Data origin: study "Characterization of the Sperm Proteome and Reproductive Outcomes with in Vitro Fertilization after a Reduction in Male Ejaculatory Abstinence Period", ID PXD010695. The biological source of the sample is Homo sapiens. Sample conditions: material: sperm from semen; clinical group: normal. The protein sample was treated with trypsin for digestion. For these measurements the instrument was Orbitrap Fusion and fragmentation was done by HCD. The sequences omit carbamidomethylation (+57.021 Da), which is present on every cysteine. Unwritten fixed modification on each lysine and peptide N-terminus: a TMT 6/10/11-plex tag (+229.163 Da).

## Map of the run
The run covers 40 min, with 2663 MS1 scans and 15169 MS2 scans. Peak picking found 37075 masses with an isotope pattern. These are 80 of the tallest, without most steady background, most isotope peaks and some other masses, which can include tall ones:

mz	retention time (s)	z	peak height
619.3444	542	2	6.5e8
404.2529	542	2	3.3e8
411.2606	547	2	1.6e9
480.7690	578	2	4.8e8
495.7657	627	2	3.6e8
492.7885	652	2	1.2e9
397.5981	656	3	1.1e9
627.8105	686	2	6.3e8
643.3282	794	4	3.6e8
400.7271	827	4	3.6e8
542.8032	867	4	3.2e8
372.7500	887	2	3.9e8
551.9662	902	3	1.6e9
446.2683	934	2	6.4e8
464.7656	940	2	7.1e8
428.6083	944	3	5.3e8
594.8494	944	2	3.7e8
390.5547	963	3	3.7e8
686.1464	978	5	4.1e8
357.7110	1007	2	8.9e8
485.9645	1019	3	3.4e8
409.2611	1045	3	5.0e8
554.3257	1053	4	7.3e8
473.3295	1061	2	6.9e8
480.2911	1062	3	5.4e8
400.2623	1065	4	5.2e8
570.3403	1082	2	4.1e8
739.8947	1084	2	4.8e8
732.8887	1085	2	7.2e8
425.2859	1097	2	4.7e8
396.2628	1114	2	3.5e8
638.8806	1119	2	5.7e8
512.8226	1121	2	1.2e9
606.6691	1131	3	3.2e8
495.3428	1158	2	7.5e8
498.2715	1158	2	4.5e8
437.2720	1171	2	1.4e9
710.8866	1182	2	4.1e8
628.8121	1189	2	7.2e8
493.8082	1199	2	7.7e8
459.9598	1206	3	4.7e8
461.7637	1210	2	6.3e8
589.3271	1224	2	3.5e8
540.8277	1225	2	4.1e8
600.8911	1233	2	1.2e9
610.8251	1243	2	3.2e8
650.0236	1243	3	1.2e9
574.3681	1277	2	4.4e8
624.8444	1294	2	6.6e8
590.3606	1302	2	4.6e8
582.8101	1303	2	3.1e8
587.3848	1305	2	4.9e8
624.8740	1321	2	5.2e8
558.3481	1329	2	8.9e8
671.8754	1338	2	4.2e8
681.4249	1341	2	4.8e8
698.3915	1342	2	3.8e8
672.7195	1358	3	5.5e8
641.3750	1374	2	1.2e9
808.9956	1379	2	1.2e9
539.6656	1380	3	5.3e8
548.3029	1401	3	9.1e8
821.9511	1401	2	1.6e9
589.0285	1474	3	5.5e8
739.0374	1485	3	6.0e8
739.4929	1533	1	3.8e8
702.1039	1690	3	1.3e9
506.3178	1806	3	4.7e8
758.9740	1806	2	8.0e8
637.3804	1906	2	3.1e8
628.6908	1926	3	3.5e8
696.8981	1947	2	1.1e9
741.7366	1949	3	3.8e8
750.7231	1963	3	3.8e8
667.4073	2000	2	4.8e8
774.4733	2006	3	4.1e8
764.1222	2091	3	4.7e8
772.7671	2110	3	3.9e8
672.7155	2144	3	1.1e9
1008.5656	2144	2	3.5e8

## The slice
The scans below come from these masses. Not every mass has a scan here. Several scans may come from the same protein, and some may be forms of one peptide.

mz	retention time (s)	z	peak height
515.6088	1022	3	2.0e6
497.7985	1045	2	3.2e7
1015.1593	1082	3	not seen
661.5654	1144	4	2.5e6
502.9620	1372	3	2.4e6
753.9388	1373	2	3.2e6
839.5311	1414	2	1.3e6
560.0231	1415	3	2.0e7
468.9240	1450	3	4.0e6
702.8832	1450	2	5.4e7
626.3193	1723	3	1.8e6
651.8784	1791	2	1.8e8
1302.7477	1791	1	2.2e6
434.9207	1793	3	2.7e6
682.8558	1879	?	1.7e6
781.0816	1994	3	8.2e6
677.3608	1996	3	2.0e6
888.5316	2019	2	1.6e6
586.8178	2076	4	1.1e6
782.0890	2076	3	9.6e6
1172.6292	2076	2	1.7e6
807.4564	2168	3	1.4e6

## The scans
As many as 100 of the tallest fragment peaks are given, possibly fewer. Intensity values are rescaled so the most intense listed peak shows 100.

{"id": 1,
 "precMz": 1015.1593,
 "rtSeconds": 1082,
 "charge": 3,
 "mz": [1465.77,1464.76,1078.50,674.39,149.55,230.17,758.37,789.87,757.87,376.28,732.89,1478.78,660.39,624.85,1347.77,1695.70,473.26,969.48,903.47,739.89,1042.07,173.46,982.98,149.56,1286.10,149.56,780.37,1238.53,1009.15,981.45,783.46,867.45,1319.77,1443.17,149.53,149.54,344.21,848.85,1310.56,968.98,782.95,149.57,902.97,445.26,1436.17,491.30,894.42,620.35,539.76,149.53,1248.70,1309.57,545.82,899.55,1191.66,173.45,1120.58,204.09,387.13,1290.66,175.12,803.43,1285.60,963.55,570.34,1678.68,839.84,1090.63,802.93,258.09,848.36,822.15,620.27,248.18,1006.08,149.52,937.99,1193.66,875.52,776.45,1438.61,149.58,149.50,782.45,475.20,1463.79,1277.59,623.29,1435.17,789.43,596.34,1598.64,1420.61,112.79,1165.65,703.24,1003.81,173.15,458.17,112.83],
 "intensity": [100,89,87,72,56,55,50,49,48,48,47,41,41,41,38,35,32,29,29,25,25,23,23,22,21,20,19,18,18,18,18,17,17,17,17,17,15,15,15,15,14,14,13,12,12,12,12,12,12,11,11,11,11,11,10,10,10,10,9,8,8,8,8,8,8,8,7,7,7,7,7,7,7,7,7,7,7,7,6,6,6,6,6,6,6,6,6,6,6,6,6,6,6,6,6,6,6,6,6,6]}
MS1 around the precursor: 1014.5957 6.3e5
Peaks accounted for: y1 376.28, y2 491.30, y3 620.35, y4 780.37, y5 894.42, y6 981.45, y7 1078.50, y7(2+) 539.76, y8 1238.53, y9 1309.57, y10 1438.61, y11 1598.64, y12 1695.70, y12(2+) 848.36, y18(2+) 1285.60, b1 344.21, b2 473.26, b5 1090.63, b5(2+) 545.82, b6(2+) 596.34, b7 1248.70, b7(2+) 624.85, b8 1347.77, b8(2+) 674.39, b10(2+) 802.93, b11(2+) 867.45, b12(2+) 902.97, b13(2+) 982.98, y10-H2O 1420.61, y12-NH3 1678.68, y12-NH3(2+) 839.84, a2 445.26, a8 1319.77, precursor-NH3(3+) 1009.15, PCE internal 387.13, PCEA internal 458.17, PSNCED internal 703.24, PYKTG internal 776.45, PYKTGV internal 875.52, whole tag 230.17, b10(2+) iso1 803.43, y12(2+) iso1 848.85, b12(2+) iso1 903.47, y18(2+) iso1 1286.10
What it could be:
- NEPYKTGVPCEACPSNCEDK selected as M+1 - 0.99
Protein: Cysteine-rich secretory protein 1 (CRISP1, P54107)

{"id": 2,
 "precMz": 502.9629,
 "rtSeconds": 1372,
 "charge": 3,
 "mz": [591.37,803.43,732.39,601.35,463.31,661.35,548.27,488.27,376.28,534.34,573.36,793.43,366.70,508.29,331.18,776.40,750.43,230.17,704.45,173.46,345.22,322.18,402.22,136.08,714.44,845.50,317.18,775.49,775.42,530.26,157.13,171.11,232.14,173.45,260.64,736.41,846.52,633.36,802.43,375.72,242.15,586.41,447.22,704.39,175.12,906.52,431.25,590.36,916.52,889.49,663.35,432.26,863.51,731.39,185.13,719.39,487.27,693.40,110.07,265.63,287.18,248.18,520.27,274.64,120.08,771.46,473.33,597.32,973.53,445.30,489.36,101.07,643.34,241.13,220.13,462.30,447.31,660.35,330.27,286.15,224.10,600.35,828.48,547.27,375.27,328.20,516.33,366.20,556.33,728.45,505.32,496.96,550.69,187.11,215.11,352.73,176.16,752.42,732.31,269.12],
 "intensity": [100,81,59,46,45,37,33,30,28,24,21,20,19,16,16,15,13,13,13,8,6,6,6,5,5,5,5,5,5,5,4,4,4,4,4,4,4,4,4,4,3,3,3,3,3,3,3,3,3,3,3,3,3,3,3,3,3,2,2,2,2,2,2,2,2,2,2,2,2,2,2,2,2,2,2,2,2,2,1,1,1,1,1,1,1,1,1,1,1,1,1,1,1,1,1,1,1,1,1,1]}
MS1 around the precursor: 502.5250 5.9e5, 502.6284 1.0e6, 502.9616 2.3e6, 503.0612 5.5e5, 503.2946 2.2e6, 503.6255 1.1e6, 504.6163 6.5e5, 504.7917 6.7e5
Peaks accounted for: y1 376.28, y2 463.31, y3 534.34, y4 591.37, y5 704.45, y5(2+) 352.73, y6 775.49, y7 846.52, b2 447.22, b3 548.27, b4 661.35, b5 732.39, b6 803.43, b7 916.52, b8 973.53, y2-H2O 445.30, y3-H2O 516.33, y4-H2O 573.36, y4-H2O(2+) 287.18, b3-H2O 530.26, b4-H2O 643.34, a3 520.27, a4 633.36, a5 704.39, precursor-H2O(3+) 496.96, LA-CO internal 157.13, LG internal 171.11, LA internal 185.13, ALG internal 242.15, whole tag 230.17
What it could be:
- GCTLAALGASK - 0.99
Protein: Transient receptor potential cation channel subfamily M member 8 (TRPM8, Q7Z2W7)

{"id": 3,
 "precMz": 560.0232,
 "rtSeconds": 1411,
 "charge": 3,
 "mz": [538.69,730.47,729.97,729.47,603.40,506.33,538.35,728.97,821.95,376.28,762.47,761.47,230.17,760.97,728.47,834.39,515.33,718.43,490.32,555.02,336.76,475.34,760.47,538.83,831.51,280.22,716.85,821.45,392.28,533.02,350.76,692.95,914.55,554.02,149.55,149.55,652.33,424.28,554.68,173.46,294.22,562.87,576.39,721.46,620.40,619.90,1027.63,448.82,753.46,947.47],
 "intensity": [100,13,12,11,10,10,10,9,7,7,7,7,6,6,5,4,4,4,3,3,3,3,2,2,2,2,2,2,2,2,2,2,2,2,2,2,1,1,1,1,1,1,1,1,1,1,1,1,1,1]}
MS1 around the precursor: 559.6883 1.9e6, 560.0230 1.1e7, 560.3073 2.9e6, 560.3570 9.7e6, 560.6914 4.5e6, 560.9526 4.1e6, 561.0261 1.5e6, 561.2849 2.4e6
Peaks accounted for: y1 376.28, y2 490.32, y3 603.40, y4 718.43, y5 831.51, b1(2+) 294.22, b2(2+) 350.76, b3(2+) 424.28, y6-CH4SO 914.55, y7-CH4SO 1027.63, precursor-CH4SO(3+) 538.69, precursor-H2O(3+) 554.02, whole tag 230.17
What it could be:
- KLM(ox)LDLNK - 0.90
Protein: Trifunctional enzyme subunit beta, mitochondrial (HADHB, P55084)

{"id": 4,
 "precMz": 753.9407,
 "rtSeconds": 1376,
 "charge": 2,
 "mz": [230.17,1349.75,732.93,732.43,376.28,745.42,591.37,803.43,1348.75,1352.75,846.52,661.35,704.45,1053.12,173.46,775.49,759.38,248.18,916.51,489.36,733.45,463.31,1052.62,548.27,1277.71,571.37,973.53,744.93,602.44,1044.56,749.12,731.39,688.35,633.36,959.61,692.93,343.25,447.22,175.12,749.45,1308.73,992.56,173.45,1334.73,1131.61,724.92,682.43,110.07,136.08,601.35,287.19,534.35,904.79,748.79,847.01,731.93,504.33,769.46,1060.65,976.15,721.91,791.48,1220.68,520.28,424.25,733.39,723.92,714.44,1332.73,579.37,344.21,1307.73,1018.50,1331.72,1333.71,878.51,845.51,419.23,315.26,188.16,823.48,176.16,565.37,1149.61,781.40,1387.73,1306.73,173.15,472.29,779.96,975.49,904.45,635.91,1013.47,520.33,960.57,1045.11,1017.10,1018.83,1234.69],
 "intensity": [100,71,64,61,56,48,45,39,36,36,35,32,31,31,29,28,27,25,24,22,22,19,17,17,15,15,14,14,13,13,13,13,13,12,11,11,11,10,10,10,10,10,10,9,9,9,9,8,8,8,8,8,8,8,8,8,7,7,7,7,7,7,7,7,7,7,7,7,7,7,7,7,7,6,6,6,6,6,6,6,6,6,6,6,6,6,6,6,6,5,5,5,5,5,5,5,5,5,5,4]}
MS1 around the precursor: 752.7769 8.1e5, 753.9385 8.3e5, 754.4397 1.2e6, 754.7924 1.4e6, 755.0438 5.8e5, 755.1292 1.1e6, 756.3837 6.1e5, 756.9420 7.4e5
Same neutral mass as scan 2, in a different charge state and at about the same time. Shared peaks include scan 2's b8, y1, y2, y3, y4, y5, y6 and y7.
Peaks accounted for: y1 376.28, y2 463.31, y3 534.35, y4 591.37, y5 704.45, y6 775.49, y7 846.52, y8 959.61, y9 1060.65, y10 1220.68, b1 287.19, b2 447.22, b3 548.27, b4 661.35, b6 803.43, b7 916.51, b8 973.53, b9 1044.56, b10 1131.61, y5-NH3(2+) 344.21, a2 419.23, a3 520.28, a4 633.36, precursor-H2O(2+) 744.93, precursor-NH3(2+) 745.42, whole tag 230.17
What it could be:
- GCTLAALGASK - 0.99
Protein: Transient receptor potential cation channel subfamily M member 8 (TRPM8, Q7Z2W7)

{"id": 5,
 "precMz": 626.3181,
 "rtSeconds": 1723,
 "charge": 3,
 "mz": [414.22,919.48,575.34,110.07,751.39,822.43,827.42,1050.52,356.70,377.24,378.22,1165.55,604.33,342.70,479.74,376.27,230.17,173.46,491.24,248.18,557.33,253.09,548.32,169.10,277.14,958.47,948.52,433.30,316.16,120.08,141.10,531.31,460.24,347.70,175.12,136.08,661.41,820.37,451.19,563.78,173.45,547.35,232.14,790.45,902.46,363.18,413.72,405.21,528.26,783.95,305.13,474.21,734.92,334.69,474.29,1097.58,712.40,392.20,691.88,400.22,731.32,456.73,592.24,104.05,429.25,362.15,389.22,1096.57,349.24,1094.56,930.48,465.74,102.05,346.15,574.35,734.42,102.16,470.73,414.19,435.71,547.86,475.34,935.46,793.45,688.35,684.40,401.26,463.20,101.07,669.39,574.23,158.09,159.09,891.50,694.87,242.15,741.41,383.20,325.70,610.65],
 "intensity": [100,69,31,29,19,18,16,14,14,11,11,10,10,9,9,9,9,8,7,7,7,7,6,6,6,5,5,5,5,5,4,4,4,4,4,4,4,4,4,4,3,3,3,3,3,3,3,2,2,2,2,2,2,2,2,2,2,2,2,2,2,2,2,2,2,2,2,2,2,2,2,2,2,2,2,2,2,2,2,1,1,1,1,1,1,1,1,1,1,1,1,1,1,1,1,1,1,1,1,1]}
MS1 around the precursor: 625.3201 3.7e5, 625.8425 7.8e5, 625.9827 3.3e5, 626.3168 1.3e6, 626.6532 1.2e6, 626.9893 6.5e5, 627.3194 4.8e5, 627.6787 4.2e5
Peaks accounted for: y1 175.12, y2 232.14, y3 363.18, y4 491.24, y5 604.33, y6 751.39, y7 822.43, y8 919.48, y8(2+) 460.24, y9 1050.52, y10 1165.55, b1 377.24, b2 474.29, b3 575.34, b4 712.40, b4(2+) 356.70, b5 827.42, b5(2+) 414.22, b6 958.47, b6(2+) 479.74, b7(2+) 528.26, b8(2+) 563.78, y1-NH3 158.09, y3-NH3 346.15, y4-NH3 474.21, y8-NH3 902.46, b3-H2O 557.33, b4-H2O(2+) 347.70, b5-H2O(2+) 405.21, b6-H2O(2+) 470.73, a1 349.24, a3 547.35, a4 684.40, PA-CO internal 141.10, PA internal 169.10, IQ internal 242.15, HD internal 253.09, PAF internal 316.16, FIQ internal 389.22, PAFI internal 429.25, PTHD internal 451.19, PAFIQM internal 688.35, imm Q 101.07, imm M 104.05, imm H 110.07, imm F 120.08, whole tag 230.17
What it could be:
- FPTHDMPAFIQMGR - 0.99
Protein: Pantothenate kinase 2, mitochondrial (PANK2, Q9BZ23)

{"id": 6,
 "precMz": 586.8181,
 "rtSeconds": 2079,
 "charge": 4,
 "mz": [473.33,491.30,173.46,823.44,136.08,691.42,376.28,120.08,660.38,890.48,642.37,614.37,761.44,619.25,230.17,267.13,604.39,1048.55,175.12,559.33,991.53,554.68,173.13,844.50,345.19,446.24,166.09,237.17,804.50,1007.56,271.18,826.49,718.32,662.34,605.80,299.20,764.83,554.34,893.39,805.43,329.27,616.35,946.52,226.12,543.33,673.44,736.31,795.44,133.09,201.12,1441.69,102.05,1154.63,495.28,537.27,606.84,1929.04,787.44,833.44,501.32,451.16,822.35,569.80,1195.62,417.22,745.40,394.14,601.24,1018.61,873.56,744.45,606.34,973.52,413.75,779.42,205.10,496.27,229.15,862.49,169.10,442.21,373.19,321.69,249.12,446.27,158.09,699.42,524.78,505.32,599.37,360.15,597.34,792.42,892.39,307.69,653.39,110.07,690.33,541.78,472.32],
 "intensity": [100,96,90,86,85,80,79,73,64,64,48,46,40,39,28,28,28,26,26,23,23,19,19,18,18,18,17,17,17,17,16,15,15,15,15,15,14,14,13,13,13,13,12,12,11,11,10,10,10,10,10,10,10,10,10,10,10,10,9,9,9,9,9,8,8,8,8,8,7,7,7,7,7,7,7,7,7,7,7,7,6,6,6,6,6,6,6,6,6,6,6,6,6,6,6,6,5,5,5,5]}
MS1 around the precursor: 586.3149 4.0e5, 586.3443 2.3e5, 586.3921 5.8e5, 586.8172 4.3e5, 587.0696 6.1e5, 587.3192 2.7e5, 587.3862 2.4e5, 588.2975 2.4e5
Peaks accounted for: y1 376.28, y2 491.30, y3 604.39, y4 691.42, y5 804.50, b2 446.24, b3 559.33, b4 660.38, b5 823.44, b7 991.53, b8 1048.55, b9 1195.62, b11 1441.69, b4-H2O 642.37, b5-H2O 805.43, b7-H2O 973.52, a5 795.44, PA internal 169.10, IS-CO internal 173.13, IS internal 201.12, GF internal 205.10, PAG internal 226.12, PAGF internal 373.19, FMD internal 394.14, GFMD internal 451.16, PAGFMD internal 619.25, imm F 120.08, imm Y 136.08, whole tag 230.17
What it could be:
- TDITYPAGFMDVISIDK - 0.99
Protein: Small ribosomal subunit protein eS4, X isoform (RPS4X, P62701)

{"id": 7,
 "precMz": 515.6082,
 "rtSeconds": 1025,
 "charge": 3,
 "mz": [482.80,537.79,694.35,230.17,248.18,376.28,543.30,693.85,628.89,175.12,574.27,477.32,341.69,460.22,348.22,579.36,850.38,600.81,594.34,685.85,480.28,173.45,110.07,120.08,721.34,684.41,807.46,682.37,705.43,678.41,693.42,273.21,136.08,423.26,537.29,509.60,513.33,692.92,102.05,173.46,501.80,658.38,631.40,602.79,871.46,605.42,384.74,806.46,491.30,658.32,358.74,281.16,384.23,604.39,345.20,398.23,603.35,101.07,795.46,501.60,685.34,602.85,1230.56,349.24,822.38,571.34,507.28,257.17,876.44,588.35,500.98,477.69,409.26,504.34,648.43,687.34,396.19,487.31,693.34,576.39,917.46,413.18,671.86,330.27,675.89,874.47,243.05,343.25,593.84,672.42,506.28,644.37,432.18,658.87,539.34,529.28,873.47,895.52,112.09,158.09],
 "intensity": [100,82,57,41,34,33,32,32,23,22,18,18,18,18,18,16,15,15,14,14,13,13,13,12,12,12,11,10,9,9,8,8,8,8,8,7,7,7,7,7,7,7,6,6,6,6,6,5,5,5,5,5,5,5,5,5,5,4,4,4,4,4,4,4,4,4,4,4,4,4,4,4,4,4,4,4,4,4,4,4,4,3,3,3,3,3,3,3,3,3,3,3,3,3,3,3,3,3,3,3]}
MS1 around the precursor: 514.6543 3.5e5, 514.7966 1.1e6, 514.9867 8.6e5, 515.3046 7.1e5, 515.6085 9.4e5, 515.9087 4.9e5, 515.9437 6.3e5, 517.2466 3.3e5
Peaks accounted for: y1 175.12, y3(2+) 348.22, y7(2+) 543.30, y8(2+) 600.81, b1 345.20, b2 460.22, b4 574.27, b5 721.34, b6 850.38, y1-NH3 158.09, y3-NH3 678.41, y4-NH3 807.46, a5 693.34, a6 822.38, precursor-H2O(3+) 509.60, imm E 102.05, imm R-NH3 112.09, imm F 120.08, imm Y 136.08, whole tag 230.17
What it could be:
- DDGGFEYKR - 0.99
Protein: Coatomer subunit gamma-2 (COPG2, Q9UBF2)

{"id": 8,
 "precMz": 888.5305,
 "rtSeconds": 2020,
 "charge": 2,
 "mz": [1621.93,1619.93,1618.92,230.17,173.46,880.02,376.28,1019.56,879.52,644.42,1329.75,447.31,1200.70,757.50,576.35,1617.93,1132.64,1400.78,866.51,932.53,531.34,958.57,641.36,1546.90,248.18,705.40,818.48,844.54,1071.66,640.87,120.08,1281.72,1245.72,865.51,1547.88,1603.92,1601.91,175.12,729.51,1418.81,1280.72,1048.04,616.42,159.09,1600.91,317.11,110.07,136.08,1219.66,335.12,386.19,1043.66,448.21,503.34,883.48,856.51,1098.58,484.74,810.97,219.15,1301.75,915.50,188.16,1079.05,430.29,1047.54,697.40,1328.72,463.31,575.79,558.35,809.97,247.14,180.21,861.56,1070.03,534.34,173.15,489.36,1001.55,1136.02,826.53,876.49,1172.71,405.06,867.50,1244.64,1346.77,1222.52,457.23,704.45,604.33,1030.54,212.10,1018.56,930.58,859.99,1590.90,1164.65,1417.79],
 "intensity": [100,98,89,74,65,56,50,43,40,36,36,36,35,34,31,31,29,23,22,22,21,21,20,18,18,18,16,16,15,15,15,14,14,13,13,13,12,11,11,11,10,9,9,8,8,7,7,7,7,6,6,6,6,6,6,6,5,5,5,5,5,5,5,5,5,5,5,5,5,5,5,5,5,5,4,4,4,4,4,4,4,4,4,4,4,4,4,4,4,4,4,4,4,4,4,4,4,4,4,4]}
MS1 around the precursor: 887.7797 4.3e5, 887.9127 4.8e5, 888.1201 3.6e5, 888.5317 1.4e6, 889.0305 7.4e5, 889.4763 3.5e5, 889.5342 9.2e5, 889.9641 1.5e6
Peaks accounted for: y1 376.28, y2 489.36, y7 958.57, y8 1071.66, y10 1245.72, b3 531.34, b5 705.40, b6 818.48, b12 1400.78, y6-NH3 826.53, b7-H2O 915.50, a3 503.34, precursor-H2O(2+) 879.52, precursor-NH3(2+) 880.02, whole tag 230.17
What it could be:
- LTSSSIDPGLSIK - 0.45
Protein: Deoxynucleotidyltransferase terminal-interacting protein 2 (DNTTIP2, Q5QJE6), if the peptide is right

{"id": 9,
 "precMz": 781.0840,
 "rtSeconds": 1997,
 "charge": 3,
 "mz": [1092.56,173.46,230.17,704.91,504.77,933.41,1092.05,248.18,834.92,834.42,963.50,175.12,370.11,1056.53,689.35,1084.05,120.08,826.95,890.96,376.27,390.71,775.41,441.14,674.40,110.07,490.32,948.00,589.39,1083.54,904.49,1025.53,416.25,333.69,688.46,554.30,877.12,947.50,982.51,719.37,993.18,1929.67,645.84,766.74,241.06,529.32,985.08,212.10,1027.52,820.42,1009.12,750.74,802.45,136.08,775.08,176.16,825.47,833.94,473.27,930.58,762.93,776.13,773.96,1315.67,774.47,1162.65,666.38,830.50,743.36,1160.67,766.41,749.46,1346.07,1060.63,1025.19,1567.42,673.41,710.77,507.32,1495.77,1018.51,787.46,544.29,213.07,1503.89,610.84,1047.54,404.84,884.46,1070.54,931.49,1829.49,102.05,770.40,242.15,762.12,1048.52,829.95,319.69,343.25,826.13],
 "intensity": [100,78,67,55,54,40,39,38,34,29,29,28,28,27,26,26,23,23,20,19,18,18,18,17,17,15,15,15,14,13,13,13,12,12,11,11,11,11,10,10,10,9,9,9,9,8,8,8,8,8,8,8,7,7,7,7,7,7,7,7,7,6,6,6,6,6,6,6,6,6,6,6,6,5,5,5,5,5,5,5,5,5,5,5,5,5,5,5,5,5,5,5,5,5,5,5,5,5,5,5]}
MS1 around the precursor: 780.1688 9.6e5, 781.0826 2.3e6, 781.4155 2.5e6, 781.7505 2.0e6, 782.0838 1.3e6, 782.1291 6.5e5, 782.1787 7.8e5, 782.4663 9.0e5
Peaks accounted for: y1 175.12, y5 674.40, y7 904.49, y9(2+) 704.91, y11(2+) 826.95, y12(2+) 884.46, y14(2+) 963.50, b1 416.25, b2 473.27, b4 689.35, b6 933.41, b7(2+) 645.84, b8(2+) 719.37, b10(2+) 834.42, b11(2+) 890.96, b12(2+) 947.50, b13(2+) 1027.52, b14(2+) 1084.05, y4-NH3 544.29, b13-H2O(2+) 1018.51, precursor-H2O(3+) 775.08, precursor-NH3(3+) 775.41, imm E 102.05, imm F 120.08, whole tag 230.17, b10(2+) iso1 834.92, b12(2+) iso1 948.00
What it could be:
- WGTDEDKFTEILCLR - 0.99
Protein: Annexin A3 (ANXA3, P12429)

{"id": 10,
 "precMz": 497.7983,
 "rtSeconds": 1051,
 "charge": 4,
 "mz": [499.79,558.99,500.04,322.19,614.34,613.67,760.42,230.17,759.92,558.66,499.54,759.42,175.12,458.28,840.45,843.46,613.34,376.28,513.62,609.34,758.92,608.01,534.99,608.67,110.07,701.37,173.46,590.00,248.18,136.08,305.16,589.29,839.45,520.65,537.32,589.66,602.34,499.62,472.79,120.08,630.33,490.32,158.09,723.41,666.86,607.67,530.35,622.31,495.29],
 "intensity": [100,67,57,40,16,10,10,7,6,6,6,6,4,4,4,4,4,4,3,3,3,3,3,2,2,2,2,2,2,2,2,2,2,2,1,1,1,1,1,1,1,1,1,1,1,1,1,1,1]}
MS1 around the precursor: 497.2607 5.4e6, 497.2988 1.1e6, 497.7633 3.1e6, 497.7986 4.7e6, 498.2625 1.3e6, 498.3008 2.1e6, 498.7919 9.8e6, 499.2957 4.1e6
Peaks accounted for: nothing assigned
What it could be: unidentified

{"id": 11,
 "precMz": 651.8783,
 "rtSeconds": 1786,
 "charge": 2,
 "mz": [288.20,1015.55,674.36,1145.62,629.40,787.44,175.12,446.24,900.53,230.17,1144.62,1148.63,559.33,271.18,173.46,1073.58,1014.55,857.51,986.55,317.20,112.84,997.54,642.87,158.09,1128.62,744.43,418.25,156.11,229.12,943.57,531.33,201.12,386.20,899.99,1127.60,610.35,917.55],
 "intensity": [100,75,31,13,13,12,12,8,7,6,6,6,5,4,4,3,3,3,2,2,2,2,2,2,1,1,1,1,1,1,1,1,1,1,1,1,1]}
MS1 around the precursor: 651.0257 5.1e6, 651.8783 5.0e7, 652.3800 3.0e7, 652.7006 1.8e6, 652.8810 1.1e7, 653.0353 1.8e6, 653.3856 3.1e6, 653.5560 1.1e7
Peaks accounted for: y1 175.12, y2 288.20, y5 629.40, y6 744.43, y7 857.51, y8 986.55, b1 317.20, b2 446.24, b3 559.33, b4 674.36, b5 787.44, b6 900.53, b7 1015.55, b8 1128.62, y1-NH3 158.09, y2-NH3 271.18, y3-NH3 386.20, b7-H2O 997.54, a2 418.25, a3 531.33, precursor-H2O(2+) 642.87, ID-CO internal 201.12, ID internal 229.12, whole tag 230.17
What it could be:
- SEIDLLDIR - 0.99
Protein: Annexin A3 (ANXA3, P12429)

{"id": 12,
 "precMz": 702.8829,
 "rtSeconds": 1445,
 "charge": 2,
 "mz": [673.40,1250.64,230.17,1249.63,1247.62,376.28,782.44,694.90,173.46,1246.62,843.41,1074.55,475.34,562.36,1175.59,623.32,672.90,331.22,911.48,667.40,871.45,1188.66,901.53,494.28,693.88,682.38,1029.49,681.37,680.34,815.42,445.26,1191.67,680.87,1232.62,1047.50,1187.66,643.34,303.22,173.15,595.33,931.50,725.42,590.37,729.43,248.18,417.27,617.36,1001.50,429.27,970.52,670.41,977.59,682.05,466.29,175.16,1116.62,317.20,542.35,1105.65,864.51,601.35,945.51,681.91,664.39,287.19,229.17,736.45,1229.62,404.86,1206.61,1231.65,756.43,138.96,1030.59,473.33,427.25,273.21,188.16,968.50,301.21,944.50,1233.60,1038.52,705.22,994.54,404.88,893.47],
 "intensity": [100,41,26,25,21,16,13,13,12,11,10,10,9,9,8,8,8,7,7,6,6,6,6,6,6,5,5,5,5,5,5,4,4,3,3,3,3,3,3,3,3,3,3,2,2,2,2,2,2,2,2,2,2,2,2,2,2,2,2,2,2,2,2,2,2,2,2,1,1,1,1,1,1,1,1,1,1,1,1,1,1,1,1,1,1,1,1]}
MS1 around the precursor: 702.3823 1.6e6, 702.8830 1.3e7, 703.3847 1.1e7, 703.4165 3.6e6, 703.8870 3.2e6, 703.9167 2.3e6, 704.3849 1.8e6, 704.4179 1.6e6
Peaks accounted for: y1 376.28, y2 562.36, y3 725.42, y4 782.44, y5 911.48, y6 1074.55, b1 331.22, b2 494.28, b3 623.32, b4 680.34, b5 843.41, b6 1029.49, y5-H2O 893.47, a1 303.22, a2 466.29, a3 595.33, a5 815.42, a6 1001.50, precursor-H2O(2+) 693.88, whole tag 230.17
What it could be:
- TYEGYWK - 0.99
Protein: Binder of sperm protein homolog 1 (BSPH1, Q075Z2)

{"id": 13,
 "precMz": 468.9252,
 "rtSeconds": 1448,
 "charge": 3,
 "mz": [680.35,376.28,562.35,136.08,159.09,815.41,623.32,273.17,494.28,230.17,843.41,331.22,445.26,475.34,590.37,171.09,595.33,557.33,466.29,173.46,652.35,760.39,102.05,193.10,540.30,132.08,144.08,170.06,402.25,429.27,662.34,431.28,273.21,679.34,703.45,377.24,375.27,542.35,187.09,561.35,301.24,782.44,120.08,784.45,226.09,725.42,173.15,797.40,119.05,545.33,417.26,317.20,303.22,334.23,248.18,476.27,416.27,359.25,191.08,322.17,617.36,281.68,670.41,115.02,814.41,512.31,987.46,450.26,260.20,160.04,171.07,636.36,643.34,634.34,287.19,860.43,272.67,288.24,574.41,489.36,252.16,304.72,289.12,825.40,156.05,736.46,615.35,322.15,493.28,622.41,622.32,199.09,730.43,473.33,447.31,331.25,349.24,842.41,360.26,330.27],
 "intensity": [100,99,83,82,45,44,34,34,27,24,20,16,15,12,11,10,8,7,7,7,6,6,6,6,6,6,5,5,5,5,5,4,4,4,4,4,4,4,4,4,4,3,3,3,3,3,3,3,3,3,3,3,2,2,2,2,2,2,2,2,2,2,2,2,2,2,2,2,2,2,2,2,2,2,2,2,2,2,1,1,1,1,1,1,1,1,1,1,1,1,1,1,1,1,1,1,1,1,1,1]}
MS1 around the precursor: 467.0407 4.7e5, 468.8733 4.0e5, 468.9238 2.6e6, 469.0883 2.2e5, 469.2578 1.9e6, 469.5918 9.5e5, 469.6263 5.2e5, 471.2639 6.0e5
The same neutral mass as scan 12, in a different charge state and at about the same time. Shared peaks include that scan's b2, b3, b4, b5, y1, y2, y3 and y4.
Peaks accounted for: y1 376.28, y2 562.35, y2(2+) 281.68, y3 725.42, y4 782.44, b1 331.22, b2 494.28, b3 623.32, b4 680.35, b5 843.41, y1-NH3 359.25, y2-NH3 545.33, y2-NH3(2+) 273.17, b2-H2O 476.27, b4-H2O 662.34, b5-H2O 825.40, a1 303.22, a2 466.29, a3 595.33, a4 652.35, a5 815.41, imm E 102.05, imm Y 136.08, imm W 159.09, whole tag 230.17
What it could be:
- TYEGYWK - 0.99
Protein: Binder of sperm protein homolog 1 (BSPH1, Q075Z2)

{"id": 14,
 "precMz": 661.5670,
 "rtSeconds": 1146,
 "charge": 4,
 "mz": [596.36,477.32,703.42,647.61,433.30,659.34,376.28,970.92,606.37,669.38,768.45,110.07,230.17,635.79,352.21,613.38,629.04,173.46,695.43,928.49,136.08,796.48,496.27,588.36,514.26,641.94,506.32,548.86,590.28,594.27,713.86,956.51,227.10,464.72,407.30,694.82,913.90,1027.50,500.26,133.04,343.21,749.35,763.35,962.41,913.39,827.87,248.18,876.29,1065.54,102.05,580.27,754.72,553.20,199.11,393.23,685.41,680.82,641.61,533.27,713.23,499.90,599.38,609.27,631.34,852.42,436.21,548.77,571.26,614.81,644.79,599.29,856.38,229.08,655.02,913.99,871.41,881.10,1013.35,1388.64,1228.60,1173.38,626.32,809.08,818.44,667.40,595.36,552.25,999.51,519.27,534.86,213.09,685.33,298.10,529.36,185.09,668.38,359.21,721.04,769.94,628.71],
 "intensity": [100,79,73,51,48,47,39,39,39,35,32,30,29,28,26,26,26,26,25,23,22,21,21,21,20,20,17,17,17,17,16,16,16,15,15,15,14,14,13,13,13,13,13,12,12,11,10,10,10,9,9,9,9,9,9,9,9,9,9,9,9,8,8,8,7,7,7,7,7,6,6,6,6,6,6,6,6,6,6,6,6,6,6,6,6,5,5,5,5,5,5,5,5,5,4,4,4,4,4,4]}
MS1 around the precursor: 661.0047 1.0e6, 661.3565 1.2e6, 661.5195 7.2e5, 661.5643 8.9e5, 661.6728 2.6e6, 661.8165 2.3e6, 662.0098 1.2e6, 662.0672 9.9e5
Peaks accounted for: y1 376.28, y2 477.32, y3 606.37, y4 703.42, y4(2+) 352.21, y5 818.44, b1 393.23, b2 506.32, b3 669.38, b4 768.45, b5 928.49, b6 1065.54, b6(2+) 533.27, b7 1228.60, b7(2+) 614.81, b8 1388.64, b8(2+) 694.82, b9(2+) 763.35, b10(2+) 827.87, b10(3+) 552.25, b11(2+) 856.38, b11(3+) 571.26, b12(3+) 609.27, b13(2+) 970.92, b13(3+) 647.61, y3-H2O 588.36, y4-H2O 685.41, y4-H2O(2+) 343.21, b13-NH3(2+) 962.41, DP-CO internal 185.09, PE-CO internal 199.11, DP internal 213.09, PE internal 227.10, CH internal 298.10, imm E 102.05, imm H 110.07, imm C(cam) 133.04, imm Y 136.08, whole tag 230.17
What it could be:
- YLYVCHYCHEGNDPETK - 0.99
Protein: Cysteine-rich secretory protein 1 (CRISP1, P54107)

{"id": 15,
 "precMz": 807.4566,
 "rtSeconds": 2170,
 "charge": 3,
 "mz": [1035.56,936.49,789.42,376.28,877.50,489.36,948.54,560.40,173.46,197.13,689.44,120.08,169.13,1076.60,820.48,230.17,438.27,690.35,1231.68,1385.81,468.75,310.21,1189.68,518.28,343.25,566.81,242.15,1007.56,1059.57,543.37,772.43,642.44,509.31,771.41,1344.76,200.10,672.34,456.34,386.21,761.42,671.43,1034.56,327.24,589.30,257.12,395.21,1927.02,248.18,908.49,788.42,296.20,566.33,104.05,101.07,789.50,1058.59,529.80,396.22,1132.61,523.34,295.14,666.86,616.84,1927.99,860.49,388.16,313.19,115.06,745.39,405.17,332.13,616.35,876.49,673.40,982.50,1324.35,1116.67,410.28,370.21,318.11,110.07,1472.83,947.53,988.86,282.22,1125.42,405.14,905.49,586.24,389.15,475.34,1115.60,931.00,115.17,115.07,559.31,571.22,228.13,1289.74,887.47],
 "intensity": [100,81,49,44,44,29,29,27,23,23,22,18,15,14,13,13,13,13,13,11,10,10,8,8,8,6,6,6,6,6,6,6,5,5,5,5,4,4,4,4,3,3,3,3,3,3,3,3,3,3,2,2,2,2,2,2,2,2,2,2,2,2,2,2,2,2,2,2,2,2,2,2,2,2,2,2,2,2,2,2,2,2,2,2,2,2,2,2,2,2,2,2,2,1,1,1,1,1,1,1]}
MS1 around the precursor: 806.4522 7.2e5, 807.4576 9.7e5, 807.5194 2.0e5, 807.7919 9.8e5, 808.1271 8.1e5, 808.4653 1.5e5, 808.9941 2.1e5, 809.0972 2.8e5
Peaks accounted for: y1 376.28, y2 489.36, y3 560.40, y4 689.44, y5 820.48, y6 877.50, y7 948.54, y8 1076.60, y9 1189.68, y11 1385.81, b3 589.30, b4 690.35, b5 789.42, b6 936.49, b7 1035.56, b8 1132.61, b9 1231.68, b10 1344.76, b11 1472.83, y3-NH3 543.37, y4-H2O 671.43, y8-H2O 1058.59, y8-NH3 1059.57, y8-H2O(2+) 529.80, b4-H2O 672.34, b5-H2O 771.41, a5 761.42, a6 908.49, a7 1007.56, VP-CO internal 169.13, VP internal 197.13, QA internal 200.10, IQ internal 242.15, QAG internal 257.12, VPV internal 296.20, PVI internal 310.21, IQA internal 313.19, GME internal 318.11, MEA internal 332.13, IQAG internal 370.21, QAGM internal 388.16, AGME internal 389.15, PVIQ internal 438.27, PVIQA internal 509.31, PVIQAG internal 566.33, imm Q 101.07, imm M 104.05, imm F 120.08, whole tag 230.17
What it could be:
- ETETVFVPVIQAGMEALK - 0.99
Protein: Protein transport protein Sec24C (SEC24C, P53992)

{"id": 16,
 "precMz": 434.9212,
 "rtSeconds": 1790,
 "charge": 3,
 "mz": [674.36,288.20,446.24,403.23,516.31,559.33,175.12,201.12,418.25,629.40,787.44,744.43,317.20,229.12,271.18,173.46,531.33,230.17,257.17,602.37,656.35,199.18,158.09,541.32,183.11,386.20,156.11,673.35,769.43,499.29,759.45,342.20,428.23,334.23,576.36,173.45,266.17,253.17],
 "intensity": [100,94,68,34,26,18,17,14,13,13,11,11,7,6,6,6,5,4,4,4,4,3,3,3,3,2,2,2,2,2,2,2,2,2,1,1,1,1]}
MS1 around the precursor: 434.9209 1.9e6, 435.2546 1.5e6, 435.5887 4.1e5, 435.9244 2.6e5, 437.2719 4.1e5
The same neutral mass as scan 11, at another charge and at about the same time. The peaks in common include scan 11's b2, b3, b4, b5, y1, y2, y5 and y6.
Peaks accounted for: y1 175.12, y2 288.20, y3 403.23, y4 516.31, y5 629.40, y6 744.43, b1 317.20, b2 446.24, b3 559.33, b4 674.36, b5 787.44, y1-NH3 158.09, y2-NH3 271.18, y3-NH3 386.20, y4-NH3 499.29, b2-H2O 428.23, b3-H2O 541.32, b4-H2O 656.35, b5-H2O 769.43, a2 418.25, a3 531.33, a5 759.45, ID-CO internal 201.12, ID internal 229.12, IDL internal 342.20, whole tag 230.17
What it could be:
- SEIDLLDIR - 0.99
Protein: Annexin A3 (ANXA3, P12429)

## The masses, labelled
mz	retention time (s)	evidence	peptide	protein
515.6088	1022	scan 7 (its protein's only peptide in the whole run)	DDGGFEYKR	COPG2 (rests on one peptide)
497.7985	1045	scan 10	unassigned	-
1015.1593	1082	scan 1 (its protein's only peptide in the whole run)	NEPYKTGVPCEACPSNCEDK selected as M+1	CRISP1 (rests on one peptide)
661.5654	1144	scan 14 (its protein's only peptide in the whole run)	YLYVCHYCHEGNDPETK	CRISP1 (rests on one peptide)
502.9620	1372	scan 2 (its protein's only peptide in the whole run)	GCTLAALGASK	TRPM8 (rests on one peptide)
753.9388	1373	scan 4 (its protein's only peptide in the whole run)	GCTLAALGASK	TRPM8 (rests on one peptide)
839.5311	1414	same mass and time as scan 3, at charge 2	KLM(ox)LDLNK	HADHB
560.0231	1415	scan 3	KLM(ox)LDLNK	HADHB
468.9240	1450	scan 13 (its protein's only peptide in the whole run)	TYEGYWK	BSPH1 (rests on one peptide)
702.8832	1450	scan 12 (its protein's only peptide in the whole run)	TYEGYWK	BSPH1 (rests on one peptide)
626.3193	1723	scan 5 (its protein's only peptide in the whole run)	FPTHDMPAFIQMGR	PANK2 (rests on one peptide)
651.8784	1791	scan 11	SEIDLLDIR	ANXA3
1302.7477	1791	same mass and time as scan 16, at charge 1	SEIDLLDIR	ANXA3
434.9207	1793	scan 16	SEIDLLDIR	ANXA3
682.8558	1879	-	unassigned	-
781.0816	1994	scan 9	WGTDEDKFTEILCLR	ANXA3
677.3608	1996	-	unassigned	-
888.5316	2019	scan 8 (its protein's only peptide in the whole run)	LTSSSIDPGLSIK (only a guess)	DNTTIP2, if the peptide is right (rests on one peptide)
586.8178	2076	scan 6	TDITYPAGFMDVISIDK	RPS4X
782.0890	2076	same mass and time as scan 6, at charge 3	TDITYPAGFMDVISIDK	RPS4X
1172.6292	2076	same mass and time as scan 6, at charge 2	TDITYPAGFMDVISIDK	RPS4X
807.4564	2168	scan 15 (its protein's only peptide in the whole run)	ETETVFVPVIQAGMEALK	SEC24C (rests on one peptide)

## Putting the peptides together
- Scans 1 and 14: 2 peptides of Cysteine-rich secretory protein 1 (CRISP1, P54107). These scans cover residues 169-205 of its 249 residues.
- Scans 9, 11 and 16: 2 peptides of Annexin A3 (ANXA3, P12429). These scans cover residues 190-204 and 280-288 of its 323 residues.